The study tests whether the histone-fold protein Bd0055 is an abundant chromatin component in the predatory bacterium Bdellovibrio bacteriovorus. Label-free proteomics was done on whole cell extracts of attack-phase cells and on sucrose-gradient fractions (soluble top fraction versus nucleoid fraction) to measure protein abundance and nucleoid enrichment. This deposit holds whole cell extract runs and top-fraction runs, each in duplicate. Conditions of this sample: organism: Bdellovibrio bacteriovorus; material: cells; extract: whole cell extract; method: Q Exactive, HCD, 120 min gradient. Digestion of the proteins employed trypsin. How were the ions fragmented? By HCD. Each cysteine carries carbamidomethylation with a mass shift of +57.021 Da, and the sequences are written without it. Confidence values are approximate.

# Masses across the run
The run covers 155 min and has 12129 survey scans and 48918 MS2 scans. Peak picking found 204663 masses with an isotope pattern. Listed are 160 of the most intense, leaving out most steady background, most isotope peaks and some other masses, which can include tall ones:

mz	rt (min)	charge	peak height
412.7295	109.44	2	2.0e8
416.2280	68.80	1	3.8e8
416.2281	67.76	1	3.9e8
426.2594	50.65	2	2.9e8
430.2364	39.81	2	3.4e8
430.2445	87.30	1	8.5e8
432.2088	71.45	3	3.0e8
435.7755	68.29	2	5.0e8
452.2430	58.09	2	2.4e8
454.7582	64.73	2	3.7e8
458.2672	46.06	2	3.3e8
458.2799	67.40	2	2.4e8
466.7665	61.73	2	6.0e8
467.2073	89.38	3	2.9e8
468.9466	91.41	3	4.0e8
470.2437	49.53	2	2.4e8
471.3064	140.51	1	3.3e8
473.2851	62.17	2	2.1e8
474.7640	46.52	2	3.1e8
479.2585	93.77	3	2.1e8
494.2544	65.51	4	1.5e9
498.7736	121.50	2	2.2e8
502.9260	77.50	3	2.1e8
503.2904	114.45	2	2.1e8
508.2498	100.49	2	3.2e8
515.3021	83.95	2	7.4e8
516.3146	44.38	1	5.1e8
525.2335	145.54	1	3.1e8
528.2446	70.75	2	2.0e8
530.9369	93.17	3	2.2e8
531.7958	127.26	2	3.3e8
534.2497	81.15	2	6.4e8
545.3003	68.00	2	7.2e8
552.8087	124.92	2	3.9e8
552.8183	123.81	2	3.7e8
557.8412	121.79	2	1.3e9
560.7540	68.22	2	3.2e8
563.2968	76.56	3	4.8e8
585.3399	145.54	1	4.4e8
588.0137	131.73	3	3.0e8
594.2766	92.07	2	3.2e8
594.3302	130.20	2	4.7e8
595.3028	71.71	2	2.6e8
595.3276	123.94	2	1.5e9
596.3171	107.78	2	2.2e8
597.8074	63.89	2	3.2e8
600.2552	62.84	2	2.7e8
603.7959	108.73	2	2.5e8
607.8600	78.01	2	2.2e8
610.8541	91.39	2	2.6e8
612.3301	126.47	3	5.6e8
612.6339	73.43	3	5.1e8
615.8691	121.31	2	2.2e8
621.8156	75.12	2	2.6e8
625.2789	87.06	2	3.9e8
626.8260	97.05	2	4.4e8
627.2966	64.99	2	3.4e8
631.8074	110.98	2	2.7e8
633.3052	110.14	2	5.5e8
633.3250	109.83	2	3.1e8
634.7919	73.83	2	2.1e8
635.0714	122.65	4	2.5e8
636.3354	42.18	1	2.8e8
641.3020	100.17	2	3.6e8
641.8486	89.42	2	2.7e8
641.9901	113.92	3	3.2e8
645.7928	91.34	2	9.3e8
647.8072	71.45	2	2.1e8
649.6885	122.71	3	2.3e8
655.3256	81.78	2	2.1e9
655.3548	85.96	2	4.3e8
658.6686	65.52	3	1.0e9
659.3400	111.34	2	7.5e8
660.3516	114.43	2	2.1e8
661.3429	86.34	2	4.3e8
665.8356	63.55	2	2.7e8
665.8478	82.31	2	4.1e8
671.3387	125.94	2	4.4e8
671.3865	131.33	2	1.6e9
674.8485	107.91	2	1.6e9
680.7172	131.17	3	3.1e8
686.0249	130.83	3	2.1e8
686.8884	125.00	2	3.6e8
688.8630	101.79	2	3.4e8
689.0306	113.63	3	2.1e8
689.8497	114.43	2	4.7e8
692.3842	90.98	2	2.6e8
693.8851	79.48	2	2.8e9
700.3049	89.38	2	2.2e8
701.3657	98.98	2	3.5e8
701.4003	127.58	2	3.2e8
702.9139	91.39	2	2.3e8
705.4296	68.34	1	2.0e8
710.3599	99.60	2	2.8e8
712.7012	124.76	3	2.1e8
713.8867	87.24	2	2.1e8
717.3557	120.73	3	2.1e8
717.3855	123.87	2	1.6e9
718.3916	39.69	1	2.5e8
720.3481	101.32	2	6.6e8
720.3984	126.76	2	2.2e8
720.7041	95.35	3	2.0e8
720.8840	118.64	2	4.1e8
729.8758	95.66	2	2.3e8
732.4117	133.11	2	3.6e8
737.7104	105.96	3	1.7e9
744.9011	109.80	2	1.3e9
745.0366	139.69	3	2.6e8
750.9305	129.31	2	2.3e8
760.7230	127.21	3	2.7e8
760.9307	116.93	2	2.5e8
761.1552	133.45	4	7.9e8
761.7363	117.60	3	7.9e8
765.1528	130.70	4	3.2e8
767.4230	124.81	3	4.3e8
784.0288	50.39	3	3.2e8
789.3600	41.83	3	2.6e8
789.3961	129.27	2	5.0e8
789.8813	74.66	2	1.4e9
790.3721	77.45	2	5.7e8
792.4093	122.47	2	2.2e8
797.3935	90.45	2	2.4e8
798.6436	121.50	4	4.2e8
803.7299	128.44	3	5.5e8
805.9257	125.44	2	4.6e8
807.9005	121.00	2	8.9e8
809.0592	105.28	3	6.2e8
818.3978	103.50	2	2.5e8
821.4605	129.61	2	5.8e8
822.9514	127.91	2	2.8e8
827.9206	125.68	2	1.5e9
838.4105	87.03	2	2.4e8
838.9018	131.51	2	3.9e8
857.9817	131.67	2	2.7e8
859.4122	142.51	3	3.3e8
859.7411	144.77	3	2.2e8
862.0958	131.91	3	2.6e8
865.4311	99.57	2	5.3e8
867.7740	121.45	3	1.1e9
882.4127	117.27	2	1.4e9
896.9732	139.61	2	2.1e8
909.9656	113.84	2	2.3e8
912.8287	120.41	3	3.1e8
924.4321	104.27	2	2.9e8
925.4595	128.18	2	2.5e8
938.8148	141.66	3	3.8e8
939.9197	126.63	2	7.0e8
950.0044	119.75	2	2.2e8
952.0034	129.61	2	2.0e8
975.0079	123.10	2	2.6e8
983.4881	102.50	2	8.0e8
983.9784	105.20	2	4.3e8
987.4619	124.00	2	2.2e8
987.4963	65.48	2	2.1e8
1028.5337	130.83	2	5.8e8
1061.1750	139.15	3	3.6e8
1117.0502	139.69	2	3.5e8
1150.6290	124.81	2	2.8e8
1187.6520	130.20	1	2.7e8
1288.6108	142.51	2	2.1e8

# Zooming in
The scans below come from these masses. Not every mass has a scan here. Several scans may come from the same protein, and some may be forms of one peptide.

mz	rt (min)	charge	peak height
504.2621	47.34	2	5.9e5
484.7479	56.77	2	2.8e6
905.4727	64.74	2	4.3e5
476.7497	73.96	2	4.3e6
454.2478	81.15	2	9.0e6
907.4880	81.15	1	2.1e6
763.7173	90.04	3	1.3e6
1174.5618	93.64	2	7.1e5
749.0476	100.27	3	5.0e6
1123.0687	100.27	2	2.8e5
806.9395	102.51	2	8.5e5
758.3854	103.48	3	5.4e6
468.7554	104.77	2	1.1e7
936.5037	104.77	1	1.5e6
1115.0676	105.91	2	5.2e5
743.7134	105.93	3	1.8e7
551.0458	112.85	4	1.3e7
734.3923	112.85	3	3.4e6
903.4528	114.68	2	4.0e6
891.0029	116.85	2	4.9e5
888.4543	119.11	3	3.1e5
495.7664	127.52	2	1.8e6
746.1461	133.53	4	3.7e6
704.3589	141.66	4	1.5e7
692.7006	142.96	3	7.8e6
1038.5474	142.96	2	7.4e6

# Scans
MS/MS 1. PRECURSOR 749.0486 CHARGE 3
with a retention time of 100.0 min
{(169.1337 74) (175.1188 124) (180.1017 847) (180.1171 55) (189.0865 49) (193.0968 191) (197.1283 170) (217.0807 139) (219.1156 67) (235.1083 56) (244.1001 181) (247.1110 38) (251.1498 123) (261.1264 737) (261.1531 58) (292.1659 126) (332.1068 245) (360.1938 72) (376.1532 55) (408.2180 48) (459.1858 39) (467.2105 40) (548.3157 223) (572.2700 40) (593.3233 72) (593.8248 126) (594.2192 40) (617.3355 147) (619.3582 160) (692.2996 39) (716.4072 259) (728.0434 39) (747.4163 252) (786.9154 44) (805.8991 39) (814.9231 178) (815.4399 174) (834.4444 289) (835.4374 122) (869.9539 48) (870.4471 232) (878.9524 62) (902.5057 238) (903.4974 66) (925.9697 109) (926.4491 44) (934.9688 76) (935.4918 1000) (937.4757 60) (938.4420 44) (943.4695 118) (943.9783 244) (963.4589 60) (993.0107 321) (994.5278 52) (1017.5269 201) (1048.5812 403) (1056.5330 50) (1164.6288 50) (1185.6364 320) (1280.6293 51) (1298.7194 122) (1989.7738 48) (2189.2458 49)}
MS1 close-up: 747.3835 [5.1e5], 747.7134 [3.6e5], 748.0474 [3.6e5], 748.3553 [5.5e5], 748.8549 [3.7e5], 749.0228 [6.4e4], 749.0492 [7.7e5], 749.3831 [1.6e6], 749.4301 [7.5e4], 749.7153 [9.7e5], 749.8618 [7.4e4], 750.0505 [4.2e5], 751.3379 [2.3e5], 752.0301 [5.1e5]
Fragment assignments: 175.12 -> y1, 548.32 -> y4, 619.36 -> y5, 747.42 -> y7, 834.44 -> y8, 935.49 -> y9, 1048.58 -> y10, 1185.64 -> y11, 593.32 -> y11(2+), 1298.72 -> y12, 814.92 -> y16(2+), 878.95 -> y17(2+), 943.47 -> y18(2+), 993.01 -> y19(2+), 261.13 -> b2, 360.19 -> b3, 869.95 -> y17-18(2+), 870.45 -> y17-17(2+), 934.97 -> y18-17(2+), 197.13 -> b2-64, 189.09 -> int(TS), 219.12 -> int(M[Oxidation]V-28), 247.11 -> int(M[Oxidation]V), 251.15 -> int(LH), 376.15 -> int(M[Oxidation]VE), 943.98 -> y18(2+) iso1
Best candidate: LM[Oxidation]VEQGASDLHITSGAAPYLR, 99%

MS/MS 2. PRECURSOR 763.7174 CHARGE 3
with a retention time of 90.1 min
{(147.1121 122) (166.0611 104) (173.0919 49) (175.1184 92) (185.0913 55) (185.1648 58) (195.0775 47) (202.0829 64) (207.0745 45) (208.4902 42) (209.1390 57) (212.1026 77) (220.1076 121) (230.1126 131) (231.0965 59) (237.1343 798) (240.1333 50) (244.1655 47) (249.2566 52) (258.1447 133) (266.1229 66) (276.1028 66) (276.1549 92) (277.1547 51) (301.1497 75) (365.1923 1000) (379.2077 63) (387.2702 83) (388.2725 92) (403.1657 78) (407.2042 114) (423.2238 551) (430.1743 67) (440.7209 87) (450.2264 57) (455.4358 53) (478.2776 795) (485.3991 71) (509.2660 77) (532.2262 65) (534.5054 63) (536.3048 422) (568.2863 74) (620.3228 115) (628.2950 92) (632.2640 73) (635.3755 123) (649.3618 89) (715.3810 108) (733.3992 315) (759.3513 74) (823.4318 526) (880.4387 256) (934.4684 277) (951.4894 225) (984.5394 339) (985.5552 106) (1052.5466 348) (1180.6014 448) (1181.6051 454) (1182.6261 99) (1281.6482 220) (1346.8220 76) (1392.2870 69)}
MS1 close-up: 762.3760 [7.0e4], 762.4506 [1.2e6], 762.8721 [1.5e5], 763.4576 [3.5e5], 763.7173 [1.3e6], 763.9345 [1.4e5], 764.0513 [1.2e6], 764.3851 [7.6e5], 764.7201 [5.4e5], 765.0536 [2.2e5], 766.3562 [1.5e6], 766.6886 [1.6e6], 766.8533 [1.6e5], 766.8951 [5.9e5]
Fragment assignments: 147.11 -> y1, 276.15 -> y2, 423.22 -> y3, 536.30 -> y4, 635.38 -> y5, 823.43 -> y7, 951.49 -> y8, 1052.55 -> y9, 1180.60 -> y11, 1281.65 -> y12, 237.13 -> b2, 365.19 -> b3, 478.28 -> b4, 733.40 -> b7, 880.44 -> b8, 440.72 -> b8(2+), 258.14 -> y2-18, 934.47 -> y8-17, 715.38 -> b7-18, 209.14 -> a2, 173.09 -> int(AT), 185.09 -> int(PS), 212.10 -> int(QT-18), 230.11 -> int(QT), 266.12 -> int(HQ), 276.10 -> int(M[Oxidation]Q), 301.15 -> int(ATQ), 379.21 -> int(HQI), 403.17 -> int(PSAM[Oxidation]), 1181.61 -> y11 iso1
Best candidate: VHQIPSAM[Oxidation]QTGATQGMVLFEK, 99%

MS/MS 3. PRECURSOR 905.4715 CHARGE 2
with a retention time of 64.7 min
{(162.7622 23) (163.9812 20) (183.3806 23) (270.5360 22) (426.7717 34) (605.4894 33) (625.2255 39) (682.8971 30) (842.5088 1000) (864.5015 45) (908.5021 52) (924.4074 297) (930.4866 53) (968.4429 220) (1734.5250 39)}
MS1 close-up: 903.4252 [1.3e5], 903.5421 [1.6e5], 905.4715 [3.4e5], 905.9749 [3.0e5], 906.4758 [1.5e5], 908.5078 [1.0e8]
Fragment assignments: nothing assigned
Best candidate: no peptide assigned

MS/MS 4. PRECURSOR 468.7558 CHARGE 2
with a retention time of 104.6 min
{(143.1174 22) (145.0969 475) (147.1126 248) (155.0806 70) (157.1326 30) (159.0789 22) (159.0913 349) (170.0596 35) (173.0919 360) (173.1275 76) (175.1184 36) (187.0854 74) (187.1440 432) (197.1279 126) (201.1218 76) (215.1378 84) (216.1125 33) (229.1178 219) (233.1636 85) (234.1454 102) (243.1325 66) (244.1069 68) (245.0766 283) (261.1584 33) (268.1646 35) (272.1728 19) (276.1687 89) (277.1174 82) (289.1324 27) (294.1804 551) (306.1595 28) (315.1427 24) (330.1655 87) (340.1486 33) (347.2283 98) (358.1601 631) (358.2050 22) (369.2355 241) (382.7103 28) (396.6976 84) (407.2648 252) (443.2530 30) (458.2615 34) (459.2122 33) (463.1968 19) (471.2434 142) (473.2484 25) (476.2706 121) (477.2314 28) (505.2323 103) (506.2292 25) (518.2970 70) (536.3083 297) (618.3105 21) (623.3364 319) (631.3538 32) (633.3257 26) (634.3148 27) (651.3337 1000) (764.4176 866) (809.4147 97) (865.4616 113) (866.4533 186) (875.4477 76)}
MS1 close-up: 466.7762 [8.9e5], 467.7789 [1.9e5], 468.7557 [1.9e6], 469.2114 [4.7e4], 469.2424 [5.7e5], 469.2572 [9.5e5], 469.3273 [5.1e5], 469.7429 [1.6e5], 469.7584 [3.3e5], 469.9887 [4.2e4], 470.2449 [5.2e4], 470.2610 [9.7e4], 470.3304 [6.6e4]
Fragment assignments: 147.11 -> y1, 294.18 -> y2, 407.26 -> y3, 536.31 -> y4, 651.33 -> y5, 764.42 -> y6, 382.71 -> y6(2+), 865.46 -> y7, 173.09 -> b2, 276.17 -> y2-18, 518.30 -> y4-18, 633.33 -> y5-18, 155.08 -> b2-18, 268.16 -> b3-18, 145.10 -> a2, 187.14 -> int(TI-28), 197.13 -> int(TI-18), 201.12 -> int(ID-28), 215.14 -> int(TI), 229.12 -> int(ID), 233.16 -> int(LF-28), 243.13 -> int(EL), 245.08 -> int(DE), 261.16 -> int(LF), 330.17 -> int(TID), 340.15 -> int(IDE-18), 358.16 -> int(IDE), 471.24 -> int(IDEL), 505.23 -> int(DELF)
Best candidate: ATIDELFK, 99%
Further peaks fit a co-eluting peptide: AGWFELSK, 2+, precursor 469.24. Ions: 234.15 -> y2, 315.14 -> b3, 347.23 -> y3, 476.27 -> y4, 623.34 -> y5, 809.41 -> y6

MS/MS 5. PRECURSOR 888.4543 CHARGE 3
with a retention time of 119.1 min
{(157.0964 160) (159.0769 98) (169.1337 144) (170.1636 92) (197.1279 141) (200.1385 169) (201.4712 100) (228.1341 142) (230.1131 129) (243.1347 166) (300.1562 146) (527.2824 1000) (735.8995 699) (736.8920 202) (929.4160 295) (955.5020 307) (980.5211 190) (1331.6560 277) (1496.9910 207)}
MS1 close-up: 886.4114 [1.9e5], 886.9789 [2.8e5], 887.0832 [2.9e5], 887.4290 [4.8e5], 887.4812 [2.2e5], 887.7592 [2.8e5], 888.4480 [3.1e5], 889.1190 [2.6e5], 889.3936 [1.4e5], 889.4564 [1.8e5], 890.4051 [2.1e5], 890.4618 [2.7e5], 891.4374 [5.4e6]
Fragment assignments: nothing assigned
Best candidate: not identified

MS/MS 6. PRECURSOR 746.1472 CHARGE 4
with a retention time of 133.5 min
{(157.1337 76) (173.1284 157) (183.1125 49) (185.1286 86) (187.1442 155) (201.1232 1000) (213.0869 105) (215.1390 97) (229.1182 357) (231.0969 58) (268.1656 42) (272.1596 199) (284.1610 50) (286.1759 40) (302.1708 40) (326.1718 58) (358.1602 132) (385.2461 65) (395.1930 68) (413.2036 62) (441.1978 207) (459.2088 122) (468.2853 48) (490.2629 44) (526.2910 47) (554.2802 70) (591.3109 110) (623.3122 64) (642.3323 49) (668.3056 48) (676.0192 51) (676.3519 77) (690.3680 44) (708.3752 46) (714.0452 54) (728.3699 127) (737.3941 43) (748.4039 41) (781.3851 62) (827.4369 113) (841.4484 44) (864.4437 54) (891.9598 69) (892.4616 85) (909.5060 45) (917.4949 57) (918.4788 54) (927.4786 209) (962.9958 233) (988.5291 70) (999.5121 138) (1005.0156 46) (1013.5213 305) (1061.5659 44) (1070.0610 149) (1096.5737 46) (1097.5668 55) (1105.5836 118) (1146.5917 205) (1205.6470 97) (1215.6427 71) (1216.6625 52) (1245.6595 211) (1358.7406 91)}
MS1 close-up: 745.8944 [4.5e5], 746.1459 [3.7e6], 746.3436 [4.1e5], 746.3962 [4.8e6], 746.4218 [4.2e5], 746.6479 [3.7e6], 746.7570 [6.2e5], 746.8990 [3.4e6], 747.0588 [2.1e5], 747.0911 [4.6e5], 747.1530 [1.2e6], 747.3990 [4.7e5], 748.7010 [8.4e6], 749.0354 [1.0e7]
Fragment assignments: 490.26 -> y5, 591.31 -> y6, 728.37 -> y7, 841.45 -> y8, 999.51 -> y10, 1146.59 -> y11, 1245.66 -> y12, 1358.74 -> y13, 748.40 -> y14(2+), 827.44 -> y16(2+), 891.96 -> y17(2+), 927.48 -> y18(2+), 963.00 -> y19(2+), 642.33 -> y19(3+), 1013.52 -> y20(2+), 676.02 -> y20(3+), 1070.06 -> y21(2+), 1105.58 -> y22(2+), 737.39 -> y22(3+), 1205.65 -> y24(2+), 229.12 -> b2, 358.16 -> b3, 459.21 -> b4, 272.16 -> y3-17, 1005.02 -> y20-17(2+), 1096.57 -> y22-18(2+), 441.20 -> b4-18, 554.28 -> b5-18, 201.12 -> a2, 157.13 -> int(LA-28), 185.13 -> int(LA), 187.14 -> int(TI-28), 213.09 -> int(ET-18), 215.14 -> int(TI), 231.10 -> int(ET), 268.17 -> int(ALT-18), 284.16 -> int(TIS-18), 286.18 -> int(ALT), 302.17 -> int(TIS), 385.25 -> int(ISLA), 676.35 -> y20(3+) iso1, 892.46 -> y17(2+) iso1
Best candidate: DLETISLALTAAETGHIVFGTLHTNSAAK, 99%

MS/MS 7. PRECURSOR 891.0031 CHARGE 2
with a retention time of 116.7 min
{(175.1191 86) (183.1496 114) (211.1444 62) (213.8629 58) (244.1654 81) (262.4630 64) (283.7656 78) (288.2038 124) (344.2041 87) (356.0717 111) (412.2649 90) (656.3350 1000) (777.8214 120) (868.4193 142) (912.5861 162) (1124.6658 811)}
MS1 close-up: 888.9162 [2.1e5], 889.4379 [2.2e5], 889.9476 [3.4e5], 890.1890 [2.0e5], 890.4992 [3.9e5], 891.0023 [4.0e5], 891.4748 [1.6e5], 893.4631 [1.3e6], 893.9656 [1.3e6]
Fragment assignments: 175.12 -> y1, 288.20 -> y2, 912.59 -> y8, 1124.67 -> y10, 412.26 -> b4, 656.34 -> b6, 868.42 -> b8
Best candidate: AALREDPDILLVGELR with an M+1 precursor, 90%

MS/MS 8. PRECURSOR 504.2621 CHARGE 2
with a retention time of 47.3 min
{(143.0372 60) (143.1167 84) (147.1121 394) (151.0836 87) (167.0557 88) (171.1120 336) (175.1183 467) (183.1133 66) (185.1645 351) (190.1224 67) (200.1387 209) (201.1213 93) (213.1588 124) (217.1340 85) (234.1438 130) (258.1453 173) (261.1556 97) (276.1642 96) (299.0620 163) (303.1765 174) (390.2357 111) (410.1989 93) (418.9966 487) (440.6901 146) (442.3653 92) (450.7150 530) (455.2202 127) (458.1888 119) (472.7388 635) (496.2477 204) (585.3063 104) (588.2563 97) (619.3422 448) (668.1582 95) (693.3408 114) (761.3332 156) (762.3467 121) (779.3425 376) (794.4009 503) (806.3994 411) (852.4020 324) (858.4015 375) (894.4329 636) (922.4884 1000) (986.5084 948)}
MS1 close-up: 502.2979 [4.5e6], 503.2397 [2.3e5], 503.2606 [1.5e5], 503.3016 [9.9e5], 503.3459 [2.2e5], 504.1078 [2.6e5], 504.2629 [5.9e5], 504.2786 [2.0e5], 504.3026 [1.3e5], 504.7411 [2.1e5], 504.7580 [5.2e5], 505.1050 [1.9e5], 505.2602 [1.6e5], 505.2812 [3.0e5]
Fragment assignments: 147.11 -> y1, 234.14 -> y2, 390.24 -> y4, 619.34 -> y6, 894.43 -> y9, 171.11 -> b2, 258.15 -> b3, 410.20 -> y8-18(2+), 143.12 -> a2
Best candidate: LGSMTQGVSK, 99%

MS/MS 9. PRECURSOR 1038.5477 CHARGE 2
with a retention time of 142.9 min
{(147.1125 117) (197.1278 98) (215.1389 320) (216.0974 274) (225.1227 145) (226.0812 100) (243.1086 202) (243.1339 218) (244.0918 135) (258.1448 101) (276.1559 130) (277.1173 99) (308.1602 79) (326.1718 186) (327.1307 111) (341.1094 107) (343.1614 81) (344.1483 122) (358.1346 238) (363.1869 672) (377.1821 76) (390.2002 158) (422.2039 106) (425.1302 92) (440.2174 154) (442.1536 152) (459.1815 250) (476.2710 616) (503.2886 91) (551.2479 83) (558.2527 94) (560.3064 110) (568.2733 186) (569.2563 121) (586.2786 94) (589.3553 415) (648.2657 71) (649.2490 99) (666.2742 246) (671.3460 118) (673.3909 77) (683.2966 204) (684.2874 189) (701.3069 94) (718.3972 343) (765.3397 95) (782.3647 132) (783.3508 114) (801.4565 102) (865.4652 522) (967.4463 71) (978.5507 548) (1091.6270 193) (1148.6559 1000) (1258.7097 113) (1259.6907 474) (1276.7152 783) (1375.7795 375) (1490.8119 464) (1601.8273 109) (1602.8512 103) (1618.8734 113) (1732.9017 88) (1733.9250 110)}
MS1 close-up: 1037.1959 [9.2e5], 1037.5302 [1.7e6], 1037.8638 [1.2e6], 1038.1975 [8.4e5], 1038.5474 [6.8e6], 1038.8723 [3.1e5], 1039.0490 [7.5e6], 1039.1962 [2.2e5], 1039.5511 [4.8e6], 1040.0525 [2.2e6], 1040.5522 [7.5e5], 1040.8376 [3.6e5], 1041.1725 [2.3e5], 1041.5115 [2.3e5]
Fragment assignments: 147.11 -> y1, 276.16 -> y2, 363.19 -> y3, 476.27 -> y4, 589.36 -> y5, 718.40 -> y6, 865.47 -> y7, 978.55 -> y8, 1091.63 -> y9, 1148.66 -> y10, 1276.72 -> y11, 1375.78 -> y12, 1490.81 -> y13, 1618.87 -> y14, 1732.90 -> y15, 243.13 -> b2, 586.28 -> b5, 701.31 -> b6, 258.14 -> y2-18, 1258.71 -> y11-18, 1259.69 -> y11-17, 1601.83 -> y14-17, 225.12 -> b2-18, 326.17 -> b3-18, 440.22 -> b4-18, 568.27 -> b5-18, 569.26 -> b5-17, 683.30 -> b6-18, 684.29 -> b6-17, 782.36 -> b7-18, 783.35 -> b7-17, 967.45 -> b9-18, 215.14 -> a2, 216.10 -> int(TN), 243.11 -> int(NQ), 244.09 -> int(QD), 277.12 -> int(FE), 343.16 -> int(QDV), 358.13 -> int(NQD), 390.20 -> int(LFE), 459.18 -> int(TNQD), 503.29 -> int(LLFE)
Best candidate: ELTNQDVQGLLFEILSEK, 99%

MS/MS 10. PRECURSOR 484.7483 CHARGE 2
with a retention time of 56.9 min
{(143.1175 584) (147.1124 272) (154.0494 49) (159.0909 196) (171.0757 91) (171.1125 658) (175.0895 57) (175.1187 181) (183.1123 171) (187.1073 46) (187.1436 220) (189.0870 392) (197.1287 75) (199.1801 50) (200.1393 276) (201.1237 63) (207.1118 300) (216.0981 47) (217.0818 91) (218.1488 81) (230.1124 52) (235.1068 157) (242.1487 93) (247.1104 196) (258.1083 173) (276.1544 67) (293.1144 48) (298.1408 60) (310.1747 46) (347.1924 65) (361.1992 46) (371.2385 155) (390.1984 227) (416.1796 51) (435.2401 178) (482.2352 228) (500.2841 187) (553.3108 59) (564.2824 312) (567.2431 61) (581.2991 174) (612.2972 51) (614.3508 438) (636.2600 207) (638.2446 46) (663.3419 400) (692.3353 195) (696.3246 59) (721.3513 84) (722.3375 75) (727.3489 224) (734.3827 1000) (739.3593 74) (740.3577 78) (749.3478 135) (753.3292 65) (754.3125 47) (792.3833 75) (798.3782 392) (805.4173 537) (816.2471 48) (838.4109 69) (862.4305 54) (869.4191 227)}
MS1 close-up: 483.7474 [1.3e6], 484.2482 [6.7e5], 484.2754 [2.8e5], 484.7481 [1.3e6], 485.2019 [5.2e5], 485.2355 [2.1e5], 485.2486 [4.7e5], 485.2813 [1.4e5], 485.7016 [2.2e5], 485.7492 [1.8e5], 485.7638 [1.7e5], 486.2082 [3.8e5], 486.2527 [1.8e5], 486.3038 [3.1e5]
Fragment assignments: 175.12 -> y1, 435.24 -> y3, 564.28 -> y4, 727.35 -> y5, 798.38 -> y6, 869.42 -> y7, 171.11 -> b2, 242.15 -> b3, 371.24 -> y3-64, 500.28 -> y4-64, 663.34 -> y5-64, 734.38 -> y6-64, 805.42 -> y7-64, 143.12 -> a2
Best candidate: VAAYEIM[Oxidation]R, 99%

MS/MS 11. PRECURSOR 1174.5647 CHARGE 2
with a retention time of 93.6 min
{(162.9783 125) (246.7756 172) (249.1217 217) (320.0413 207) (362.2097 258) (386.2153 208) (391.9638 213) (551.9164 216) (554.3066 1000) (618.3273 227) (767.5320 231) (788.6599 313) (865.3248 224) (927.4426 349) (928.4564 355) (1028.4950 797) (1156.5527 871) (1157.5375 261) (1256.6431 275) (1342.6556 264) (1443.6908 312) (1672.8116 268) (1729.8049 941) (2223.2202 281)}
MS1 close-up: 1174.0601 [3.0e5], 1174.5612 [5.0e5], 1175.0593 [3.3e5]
Fragment assignments: 386.22 -> y4, 554.31 -> y6, 927.44 -> y11, 1028.50 -> y12, 1156.55 -> y13, 1342.66 -> y15, 1443.69 -> y16, 1729.80 -> y20, 249.12 -> b2, 362.21 -> b3, 618.33 -> b6
Best candidate: TFLGQAGGGDTSVQTGMGGAPAGGPR with an M+1 precursor, 90%

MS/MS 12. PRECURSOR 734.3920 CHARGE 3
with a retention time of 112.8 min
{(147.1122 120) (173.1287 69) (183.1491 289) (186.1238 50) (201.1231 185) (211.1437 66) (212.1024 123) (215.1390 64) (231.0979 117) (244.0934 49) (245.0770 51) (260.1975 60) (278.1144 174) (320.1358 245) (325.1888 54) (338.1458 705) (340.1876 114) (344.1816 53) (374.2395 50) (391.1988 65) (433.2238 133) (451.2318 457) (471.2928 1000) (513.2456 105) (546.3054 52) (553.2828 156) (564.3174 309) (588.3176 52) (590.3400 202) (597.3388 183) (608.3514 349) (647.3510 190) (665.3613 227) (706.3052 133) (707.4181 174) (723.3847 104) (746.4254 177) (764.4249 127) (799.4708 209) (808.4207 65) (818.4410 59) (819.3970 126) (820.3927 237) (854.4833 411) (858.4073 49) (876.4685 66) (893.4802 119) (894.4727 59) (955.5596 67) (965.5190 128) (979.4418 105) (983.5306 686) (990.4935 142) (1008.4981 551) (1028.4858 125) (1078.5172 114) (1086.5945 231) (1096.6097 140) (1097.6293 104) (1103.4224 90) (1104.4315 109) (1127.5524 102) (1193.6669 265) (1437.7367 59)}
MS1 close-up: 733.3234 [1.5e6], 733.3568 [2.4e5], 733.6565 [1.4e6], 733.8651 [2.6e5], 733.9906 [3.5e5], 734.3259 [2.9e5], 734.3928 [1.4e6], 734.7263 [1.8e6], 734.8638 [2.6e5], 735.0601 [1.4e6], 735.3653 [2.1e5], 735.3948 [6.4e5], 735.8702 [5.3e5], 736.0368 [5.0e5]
Fragment assignments: 147.11 -> y1, 260.20 -> y2, 374.24 -> y3, 471.29 -> y4, 608.35 -> y5, 707.42 -> y6, 854.48 -> y7, 983.53 -> y8, 1096.61 -> y9, 1193.67 -> y10, 597.34 -> y10(2+), 1437.74 -> y12, 338.15 -> b3, 451.23 -> b4, 564.32 -> b5, 665.36 -> b6, 764.42 -> b7, 893.48 -> b8, 1008.50 -> b9, 553.28 -> b10(2+), 965.52 -> y8-18, 320.14 -> b3-18, 433.22 -> b4-18, 546.31 -> b5-18, 647.35 -> b6-18, 746.43 -> b7-18, 990.49 -> b9-18, 173.13 -> int(TV-28), 183.15 -> int(PI-28), 201.12 -> int(TV), 211.14 -> int(PI), 212.10 -> int(PN), 215.14 -> int(IT), 245.08 -> int(ED), 325.19 -> int(PNL), 340.19 -> int(PIE), 513.25 -> int(EFVH), 723.38 -> int(PIEFVH)
Best candidate: EAHIITVEDPIEFVHPNLK, 99%

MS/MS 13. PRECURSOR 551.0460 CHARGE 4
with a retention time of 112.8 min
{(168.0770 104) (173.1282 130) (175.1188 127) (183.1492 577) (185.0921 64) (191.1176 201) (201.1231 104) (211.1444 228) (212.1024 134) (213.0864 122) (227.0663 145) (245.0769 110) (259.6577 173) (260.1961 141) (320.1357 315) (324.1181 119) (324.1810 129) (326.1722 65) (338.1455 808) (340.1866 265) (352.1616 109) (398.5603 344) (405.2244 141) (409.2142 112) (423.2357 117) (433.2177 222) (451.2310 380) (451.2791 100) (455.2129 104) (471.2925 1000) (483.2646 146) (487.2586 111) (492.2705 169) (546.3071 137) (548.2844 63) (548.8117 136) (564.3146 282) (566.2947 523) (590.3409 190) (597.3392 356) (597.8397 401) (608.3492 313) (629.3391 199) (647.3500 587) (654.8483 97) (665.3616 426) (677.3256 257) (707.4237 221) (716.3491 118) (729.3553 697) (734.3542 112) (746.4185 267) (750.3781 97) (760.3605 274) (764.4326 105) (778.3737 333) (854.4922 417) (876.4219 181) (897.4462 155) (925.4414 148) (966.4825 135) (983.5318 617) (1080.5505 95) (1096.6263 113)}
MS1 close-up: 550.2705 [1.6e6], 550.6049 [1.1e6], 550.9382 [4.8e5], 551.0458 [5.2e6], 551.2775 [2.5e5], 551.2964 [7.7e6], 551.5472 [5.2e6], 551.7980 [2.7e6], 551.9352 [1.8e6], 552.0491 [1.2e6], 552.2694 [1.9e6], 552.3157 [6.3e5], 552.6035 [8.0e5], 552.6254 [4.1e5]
Same neutral mass as scan 12, in a different charge state and at about the same time. The peaks in common include scan 12's y2, y4, y5, y6, y7, y8, y9 and y10(2+).
Fragment assignments: 260.20 -> y2, 471.29 -> y4, 608.35 -> y5, 707.42 -> y6, 854.49 -> y7, 983.53 -> y8, 492.27 -> y8(2+), 1096.63 -> y9, 548.81 -> y9(2+), 597.34 -> y10(2+), 398.56 -> y10(3+), 654.85 -> y11(2+), 338.15 -> b3, 451.23 -> b4, 564.31 -> b5, 665.36 -> b6, 764.43 -> b7, 483.26 -> y8-18(2+), 320.14 -> b3-18, 433.22 -> b4-18, 546.31 -> b5-18, 647.35 -> b6-18, 324.18 -> b6-18(2+), 746.42 -> b7-18, 423.24 -> a4, 173.13 -> int(TV-28), 183.15 -> int(PI-28), 185.09 -> int(DP-28), 201.12 -> int(TV), 211.14 -> int(PI), 212.10 -> int(PN), 213.09 -> int(DP), 227.07 -> int(ED-18), 245.08 -> int(ED), 326.17 -> int(DPI), 340.19 -> int(PIE), 455.21 -> int(EDPI), 487.26 -> int(PIEF), 597.84 -> y10(2+) iso1
Best candidate: EAHIITVEDPIEFVHPNLK, 99%

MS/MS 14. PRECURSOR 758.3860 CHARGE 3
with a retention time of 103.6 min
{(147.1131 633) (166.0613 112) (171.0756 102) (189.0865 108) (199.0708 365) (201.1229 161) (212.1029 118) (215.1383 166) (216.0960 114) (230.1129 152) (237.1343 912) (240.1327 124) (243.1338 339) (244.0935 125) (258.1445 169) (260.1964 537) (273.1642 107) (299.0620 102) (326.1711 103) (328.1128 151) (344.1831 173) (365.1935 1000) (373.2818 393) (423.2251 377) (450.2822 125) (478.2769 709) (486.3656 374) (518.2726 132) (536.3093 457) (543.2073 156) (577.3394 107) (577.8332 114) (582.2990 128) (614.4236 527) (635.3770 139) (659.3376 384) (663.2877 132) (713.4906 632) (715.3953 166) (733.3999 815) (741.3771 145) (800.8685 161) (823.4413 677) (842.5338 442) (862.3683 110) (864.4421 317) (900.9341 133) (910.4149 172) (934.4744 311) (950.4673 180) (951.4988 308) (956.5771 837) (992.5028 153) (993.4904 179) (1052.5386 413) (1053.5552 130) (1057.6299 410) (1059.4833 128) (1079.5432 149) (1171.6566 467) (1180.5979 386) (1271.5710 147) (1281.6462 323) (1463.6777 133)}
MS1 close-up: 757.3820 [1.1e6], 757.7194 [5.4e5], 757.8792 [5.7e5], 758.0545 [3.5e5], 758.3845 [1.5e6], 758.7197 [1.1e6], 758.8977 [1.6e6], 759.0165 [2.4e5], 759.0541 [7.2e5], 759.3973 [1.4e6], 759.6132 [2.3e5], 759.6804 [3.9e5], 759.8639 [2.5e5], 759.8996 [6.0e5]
Relative to scan 2, this peptide measures about 15.99 Da lighter. The peaks in common include that scan's y3, y4, y5, y7, y8, y9, y11 and y12. Shifted by that mass: scan 2's b8 to 864.44.
Fragment assignments: 147.11 -> y1, 423.23 -> y3, 536.31 -> y4, 635.38 -> y5, 823.44 -> y7, 951.50 -> y8, 1052.54 -> y9, 1180.60 -> y11, 1281.65 -> y12, 237.13 -> b2, 365.19 -> b3, 478.28 -> b4, 733.40 -> b7, 864.44 -> b8, 992.50 -> b9, 258.14 -> y2-18, 934.47 -> y8-17, 582.30 -> y11-17(2+), 715.40 -> b7-18, 450.28 -> a4, 212.10 -> int(QT-18), 230.11 -> int(QT)
Best candidate: VHQIPSAMQTGATQGMVLFEK, 99%
Further peaks fit a co-eluting peptide: ESENTNEVQLLLK, 2+, precursor 758.90. Ions: 260.20 -> y2, 373.28 -> y3, 486.37 -> y4, 614.42 -> y5, 713.49 -> y6, 842.53 -> y7, 956.58 -> y8, 1057.63 -> y9

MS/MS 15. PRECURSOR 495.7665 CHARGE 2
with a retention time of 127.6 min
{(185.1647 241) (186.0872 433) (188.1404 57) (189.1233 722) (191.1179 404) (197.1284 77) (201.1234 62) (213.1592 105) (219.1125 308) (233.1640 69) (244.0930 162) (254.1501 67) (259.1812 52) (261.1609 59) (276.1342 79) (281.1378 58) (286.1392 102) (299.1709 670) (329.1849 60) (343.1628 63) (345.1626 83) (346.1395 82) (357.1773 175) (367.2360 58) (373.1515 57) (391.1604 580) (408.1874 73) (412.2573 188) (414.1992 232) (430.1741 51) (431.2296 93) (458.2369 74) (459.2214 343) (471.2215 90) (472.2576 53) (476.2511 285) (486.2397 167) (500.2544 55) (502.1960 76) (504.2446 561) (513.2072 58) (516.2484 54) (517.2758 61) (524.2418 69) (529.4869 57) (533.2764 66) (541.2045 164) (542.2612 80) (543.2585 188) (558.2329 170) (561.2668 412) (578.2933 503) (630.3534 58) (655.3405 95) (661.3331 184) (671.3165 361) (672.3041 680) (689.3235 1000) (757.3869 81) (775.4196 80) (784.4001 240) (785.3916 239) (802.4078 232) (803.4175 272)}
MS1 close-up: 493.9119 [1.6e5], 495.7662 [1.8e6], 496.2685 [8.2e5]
Fragment assignments: nothing assigned
Best candidate: unknown

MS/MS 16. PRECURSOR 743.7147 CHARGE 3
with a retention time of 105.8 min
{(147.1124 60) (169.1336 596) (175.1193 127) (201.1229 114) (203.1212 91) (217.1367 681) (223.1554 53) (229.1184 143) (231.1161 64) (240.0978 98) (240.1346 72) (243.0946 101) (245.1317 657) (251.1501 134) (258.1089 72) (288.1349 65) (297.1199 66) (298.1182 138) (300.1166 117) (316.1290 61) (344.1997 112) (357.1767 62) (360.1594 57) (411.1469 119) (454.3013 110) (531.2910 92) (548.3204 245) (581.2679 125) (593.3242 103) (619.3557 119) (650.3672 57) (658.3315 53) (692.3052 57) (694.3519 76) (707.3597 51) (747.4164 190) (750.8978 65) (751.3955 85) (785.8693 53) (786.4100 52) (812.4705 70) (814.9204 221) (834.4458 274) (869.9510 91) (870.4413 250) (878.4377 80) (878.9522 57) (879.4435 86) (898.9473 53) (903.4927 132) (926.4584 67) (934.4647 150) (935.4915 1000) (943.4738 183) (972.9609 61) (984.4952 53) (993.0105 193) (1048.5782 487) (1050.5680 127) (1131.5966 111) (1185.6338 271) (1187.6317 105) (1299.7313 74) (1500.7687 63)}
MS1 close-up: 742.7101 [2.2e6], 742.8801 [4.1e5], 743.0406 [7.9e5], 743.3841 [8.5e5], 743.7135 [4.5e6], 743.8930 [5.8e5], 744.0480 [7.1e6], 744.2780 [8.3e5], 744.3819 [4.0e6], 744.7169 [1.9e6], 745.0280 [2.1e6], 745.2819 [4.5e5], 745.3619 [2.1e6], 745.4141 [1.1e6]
Relative to scan 1, this peptide measures about 16.00 Da lighter. The peaks in common include that scan's y9, y10, y11, y11(2+), y16(2+), y17(2+), y18(2+) and y19(2+). Moved by the same mass: scan 1's b2 to 245.13, b3 to 344.20.
Fragment assignments: 175.12 -> y1, 548.32 -> y4, 619.36 -> y5, 747.42 -> y7, 834.45 -> y8, 935.49 -> y9, 1048.58 -> y10, 1185.63 -> y11, 593.32 -> y11(2+), 1500.77 -> y14, 750.90 -> y14(2+), 786.41 -> y15(2+), 814.92 -> y16(2+), 878.95 -> y17(2+), 943.47 -> y18(2+), 993.01 -> y19(2+), 245.13 -> b2, 344.20 -> b3, 658.33 -> b6, 531.29 -> y4-17, 869.95 -> y17-18(2+), 870.44 -> y17-17(2+), 934.46 -> y18-18(2+), 984.50 -> y19-17(2+), 217.14 -> a2, 201.12 -> int(VE-28), 203.12 -> int(MV-28), 223.16 -> int(LH-28), 229.12 -> int(VE), 231.12 -> int(MV), 240.10 -> int(EQ-18), 240.13 -> int(AAP), 251.15 -> int(LH), 258.11 -> int(EQ), 357.18 -> int(VEQ), 360.16 -> int(MVE), 751.40 -> y14(2+) iso1
Best candidate: LMVEQGASDLHITSGAAPYLR, 99%

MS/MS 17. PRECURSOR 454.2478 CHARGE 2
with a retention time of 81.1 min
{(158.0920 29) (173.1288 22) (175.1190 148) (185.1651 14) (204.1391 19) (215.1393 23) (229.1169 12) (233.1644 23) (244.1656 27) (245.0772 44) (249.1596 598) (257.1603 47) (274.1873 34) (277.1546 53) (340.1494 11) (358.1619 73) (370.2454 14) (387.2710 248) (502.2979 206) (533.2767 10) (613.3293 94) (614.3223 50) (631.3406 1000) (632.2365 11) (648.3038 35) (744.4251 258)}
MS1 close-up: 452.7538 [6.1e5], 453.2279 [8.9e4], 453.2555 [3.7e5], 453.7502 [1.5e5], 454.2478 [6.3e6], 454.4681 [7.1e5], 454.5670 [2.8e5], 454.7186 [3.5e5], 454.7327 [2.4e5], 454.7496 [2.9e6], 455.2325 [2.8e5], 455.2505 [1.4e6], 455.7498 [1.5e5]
Fragment assignments: 175.12 -> y1, 274.19 -> y2, 387.27 -> y3, 502.30 -> y4, 631.34 -> y5, 744.43 -> y6, 277.15 -> b2, 158.09 -> y1-17, 257.16 -> y2-17, 370.25 -> y3-17, 613.33 -> y5-18, 249.16 -> a2, 229.12 -> int(DL), 245.08 -> int(ED), 340.15 -> int(IED-18), 358.16 -> int(IED)
Best candidate: YIEDLVR, 99%

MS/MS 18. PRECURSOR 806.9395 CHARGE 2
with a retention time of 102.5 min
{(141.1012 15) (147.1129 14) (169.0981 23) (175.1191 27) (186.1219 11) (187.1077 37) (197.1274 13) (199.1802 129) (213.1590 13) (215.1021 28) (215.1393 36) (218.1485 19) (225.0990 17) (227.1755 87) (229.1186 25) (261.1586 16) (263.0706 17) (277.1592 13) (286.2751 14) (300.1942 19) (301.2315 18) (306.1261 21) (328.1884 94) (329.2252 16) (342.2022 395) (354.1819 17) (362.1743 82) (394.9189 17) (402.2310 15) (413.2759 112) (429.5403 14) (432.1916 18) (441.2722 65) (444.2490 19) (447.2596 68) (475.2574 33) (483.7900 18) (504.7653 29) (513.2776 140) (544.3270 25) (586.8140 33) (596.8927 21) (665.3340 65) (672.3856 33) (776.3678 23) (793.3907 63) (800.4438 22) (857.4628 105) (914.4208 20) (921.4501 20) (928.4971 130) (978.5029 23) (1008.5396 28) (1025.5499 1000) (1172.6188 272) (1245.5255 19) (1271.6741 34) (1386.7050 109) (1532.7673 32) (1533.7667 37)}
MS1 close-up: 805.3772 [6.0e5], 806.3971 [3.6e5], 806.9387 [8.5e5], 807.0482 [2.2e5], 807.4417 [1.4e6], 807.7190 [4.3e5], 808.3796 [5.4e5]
Fragment assignments: 175.12 -> y1, 544.33 -> y4, 672.39 -> y5, 800.44 -> y6, 857.46 -> y7, 928.50 -> y8, 1025.55 -> y9, 513.28 -> y9(2+), 1172.62 -> y10, 586.81 -> y10(2+), 1271.67 -> y11, 1386.71 -> y12, 227.18 -> b2, 342.20 -> b3, 441.27 -> b4, 504.77 -> y9-17(2+), 199.18 -> a2, 413.28 -> a4, 141.10 -> int(PA-28), 169.10 -> int(PA), 187.11 -> int(DV-28), 215.10 -> int(DV), 229.12 -> int(ID), 328.19 -> int(IDV), 362.17 -> int(DVF), 475.26 -> int(IDVF)
Best candidate: IIDVFPAGQQQQIR, 90%

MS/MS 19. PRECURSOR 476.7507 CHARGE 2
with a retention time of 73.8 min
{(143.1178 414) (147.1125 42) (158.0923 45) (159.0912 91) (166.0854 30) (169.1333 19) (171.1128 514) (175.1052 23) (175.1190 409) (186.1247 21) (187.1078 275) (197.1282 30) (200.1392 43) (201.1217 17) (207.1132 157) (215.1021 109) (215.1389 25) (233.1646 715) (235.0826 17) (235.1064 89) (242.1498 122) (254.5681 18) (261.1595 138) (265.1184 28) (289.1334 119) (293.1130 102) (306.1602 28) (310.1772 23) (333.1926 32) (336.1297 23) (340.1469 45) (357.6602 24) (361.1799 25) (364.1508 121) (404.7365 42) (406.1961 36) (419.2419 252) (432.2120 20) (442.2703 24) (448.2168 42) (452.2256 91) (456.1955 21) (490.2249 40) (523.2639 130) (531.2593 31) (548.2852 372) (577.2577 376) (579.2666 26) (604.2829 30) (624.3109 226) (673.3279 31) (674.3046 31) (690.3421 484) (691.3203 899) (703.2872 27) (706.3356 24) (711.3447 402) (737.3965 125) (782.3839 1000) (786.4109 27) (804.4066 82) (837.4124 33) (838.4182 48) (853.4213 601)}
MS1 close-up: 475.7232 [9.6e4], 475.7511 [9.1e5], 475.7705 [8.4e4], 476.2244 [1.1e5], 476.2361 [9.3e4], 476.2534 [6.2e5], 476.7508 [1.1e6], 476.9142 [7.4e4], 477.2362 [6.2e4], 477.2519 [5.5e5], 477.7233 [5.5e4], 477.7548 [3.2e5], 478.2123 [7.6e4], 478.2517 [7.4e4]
Against scan 10, this peptide measures about 16.00 Da lighter. The peaks in common include that scan's b2, b3 and y1. Moved by the same mass: scan 10's y3 to 419.24, y4 to 548.29, y5 to 711.34, y6 to 782.38, y7 to 853.42.
Fragment assignments: 175.12 -> y1, 306.16 -> y2, 419.24 -> y3, 548.29 -> y4, 711.34 -> y5, 782.38 -> y6, 853.42 -> y7, 171.11 -> b2, 242.15 -> b3, 158.09 -> y1-17, 289.13 -> y2-17, 531.26 -> y4-17, 143.12 -> a2, 207.11 -> int(AY-28), 235.11 -> int(AY), 265.12 -> int(YE-28), 293.11 -> int(YE), 364.15 -> int(AYE), 406.20 -> int(YEI)
Best candidate: VAAYEIMR, 99%

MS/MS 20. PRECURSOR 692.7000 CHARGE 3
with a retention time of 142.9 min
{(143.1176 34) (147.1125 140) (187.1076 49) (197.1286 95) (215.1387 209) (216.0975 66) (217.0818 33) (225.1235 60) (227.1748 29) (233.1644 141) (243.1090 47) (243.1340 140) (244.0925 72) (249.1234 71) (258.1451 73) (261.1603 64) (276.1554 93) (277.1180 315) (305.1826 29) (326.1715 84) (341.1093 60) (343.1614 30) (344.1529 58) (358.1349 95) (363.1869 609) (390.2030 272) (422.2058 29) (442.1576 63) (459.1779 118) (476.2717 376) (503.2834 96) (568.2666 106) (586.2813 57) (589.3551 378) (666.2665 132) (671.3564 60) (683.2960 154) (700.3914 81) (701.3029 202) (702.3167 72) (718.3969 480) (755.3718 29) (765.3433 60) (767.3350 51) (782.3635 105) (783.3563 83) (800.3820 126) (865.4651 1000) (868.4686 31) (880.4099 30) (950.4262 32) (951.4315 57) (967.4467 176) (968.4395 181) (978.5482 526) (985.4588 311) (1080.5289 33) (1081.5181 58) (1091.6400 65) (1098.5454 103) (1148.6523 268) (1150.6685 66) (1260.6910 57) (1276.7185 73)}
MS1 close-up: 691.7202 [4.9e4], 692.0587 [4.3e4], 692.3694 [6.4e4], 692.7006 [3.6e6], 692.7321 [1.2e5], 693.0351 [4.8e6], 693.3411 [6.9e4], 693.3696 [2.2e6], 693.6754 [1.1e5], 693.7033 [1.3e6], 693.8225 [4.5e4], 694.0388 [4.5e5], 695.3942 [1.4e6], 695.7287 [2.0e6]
Same neutral mass as scan 9, at another charge and at about the same time. The peaks in common include that scan's y4, y5, y6, y7, y8, y9, y10 and y11.
Fragment assignments: 147.11 -> y1, 276.16 -> y2, 363.19 -> y3, 476.27 -> y4, 589.36 -> y5, 718.40 -> y6, 865.47 -> y7, 978.55 -> y8, 1091.64 -> y9, 1148.65 -> y10, 1276.72 -> y11, 243.13 -> b2, 586.28 -> b5, 701.30 -> b6, 800.38 -> b7, 985.46 -> b9, 1098.55 -> b10, 258.15 -> y2-18, 700.39 -> y6-18, 225.12 -> b2-18, 326.17 -> b3-18, 568.27 -> b5-18, 683.30 -> b6-18, 782.36 -> b7-18, 783.36 -> b7-17, 967.45 -> b9-18, 968.44 -> b9-17, 1080.53 -> b10-18, 1081.52 -> b10-17, 215.14 -> a2, 216.10 -> int(TN), 217.08 -> int(SE), 227.17 -> int(LL), 233.16 -> int(LF-28), 243.11 -> int(NQ), 244.09 -> int(QD), 249.12 -> int(FE-28), 261.16 -> int(LF), 277.12 -> int(FE), 343.16 -> int(QDV), 358.13 -> int(NQD), 390.20 -> int(LFE), 503.28 -> int(LLFE)
Best candidate: ELTNQDVQGLLFEILSEK, 99%

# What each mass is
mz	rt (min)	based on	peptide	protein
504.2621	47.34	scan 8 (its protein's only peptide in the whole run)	LGSMTQGVSK	RNA polymerase sigma factor 70 region 4 type 2 domain-containing protein (Q6MR83) (rests on one peptide)
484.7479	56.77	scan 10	VAAYEIM[Oxidation]R	pilT
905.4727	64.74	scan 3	unlabelled	-
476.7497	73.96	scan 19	VAAYEIMR	pilT
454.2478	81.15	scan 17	YIEDLVR	pilT
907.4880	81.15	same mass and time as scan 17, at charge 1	YIEDLVR	pilT
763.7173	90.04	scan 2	VHQIPSAM[Oxidation]QTGATQGMVLFEK	pilT
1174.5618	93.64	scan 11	TFLGQAGGGDTSVQTGMGGAPAGGPR with an M+1 precursor	pilT
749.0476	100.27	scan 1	LM[Oxidation]VEQGASDLHITSGAAPYLR	pilT
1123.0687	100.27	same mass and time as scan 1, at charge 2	LM[Oxidation]VEQGASDLHITSGAAPYLR	pilT
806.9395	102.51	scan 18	IIDVFPAGQQQQIR	pilT
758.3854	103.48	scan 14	VHQIPSAMQTGATQGMVLFEK	pilT
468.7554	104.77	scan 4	ATIDELFK	pilT
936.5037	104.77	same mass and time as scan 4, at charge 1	ATIDELFK	pilT
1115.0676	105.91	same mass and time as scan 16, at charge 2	LMVEQGASDLHITSGAAPYLR	pilT
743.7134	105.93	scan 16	LMVEQGASDLHITSGAAPYLR	pilT
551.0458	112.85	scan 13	EAHIITVEDPIEFVHPNLK	pilT
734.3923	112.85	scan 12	EAHIITVEDPIEFVHPNLK	pilT
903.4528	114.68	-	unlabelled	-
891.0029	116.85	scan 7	AALREDPDILLVGELR with an M+1 precursor	pilT
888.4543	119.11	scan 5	unlabelled	-
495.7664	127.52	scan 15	unlabelled	-
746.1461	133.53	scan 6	DLETISLALTAAETGHIVFGTLHTNSAAK	pilT
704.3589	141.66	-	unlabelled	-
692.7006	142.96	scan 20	ELTNQDVQGLLFEILSEK	pilT
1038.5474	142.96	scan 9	ELTNQDVQGLLFEILSEK	pilT

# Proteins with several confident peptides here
- Scans 1, 2, 4, 6, 7, 9, 10, 11, 12, 13, 14, 16, 17, 18, 19 and 20: 11 peptides of Twitching motility protein (pilT, Q6MGS0). These scans cover residues 2-30, 42-59, 153-171, 192-236, 241-254, 279-286, 300-327 and 338-363 of its 367 residues.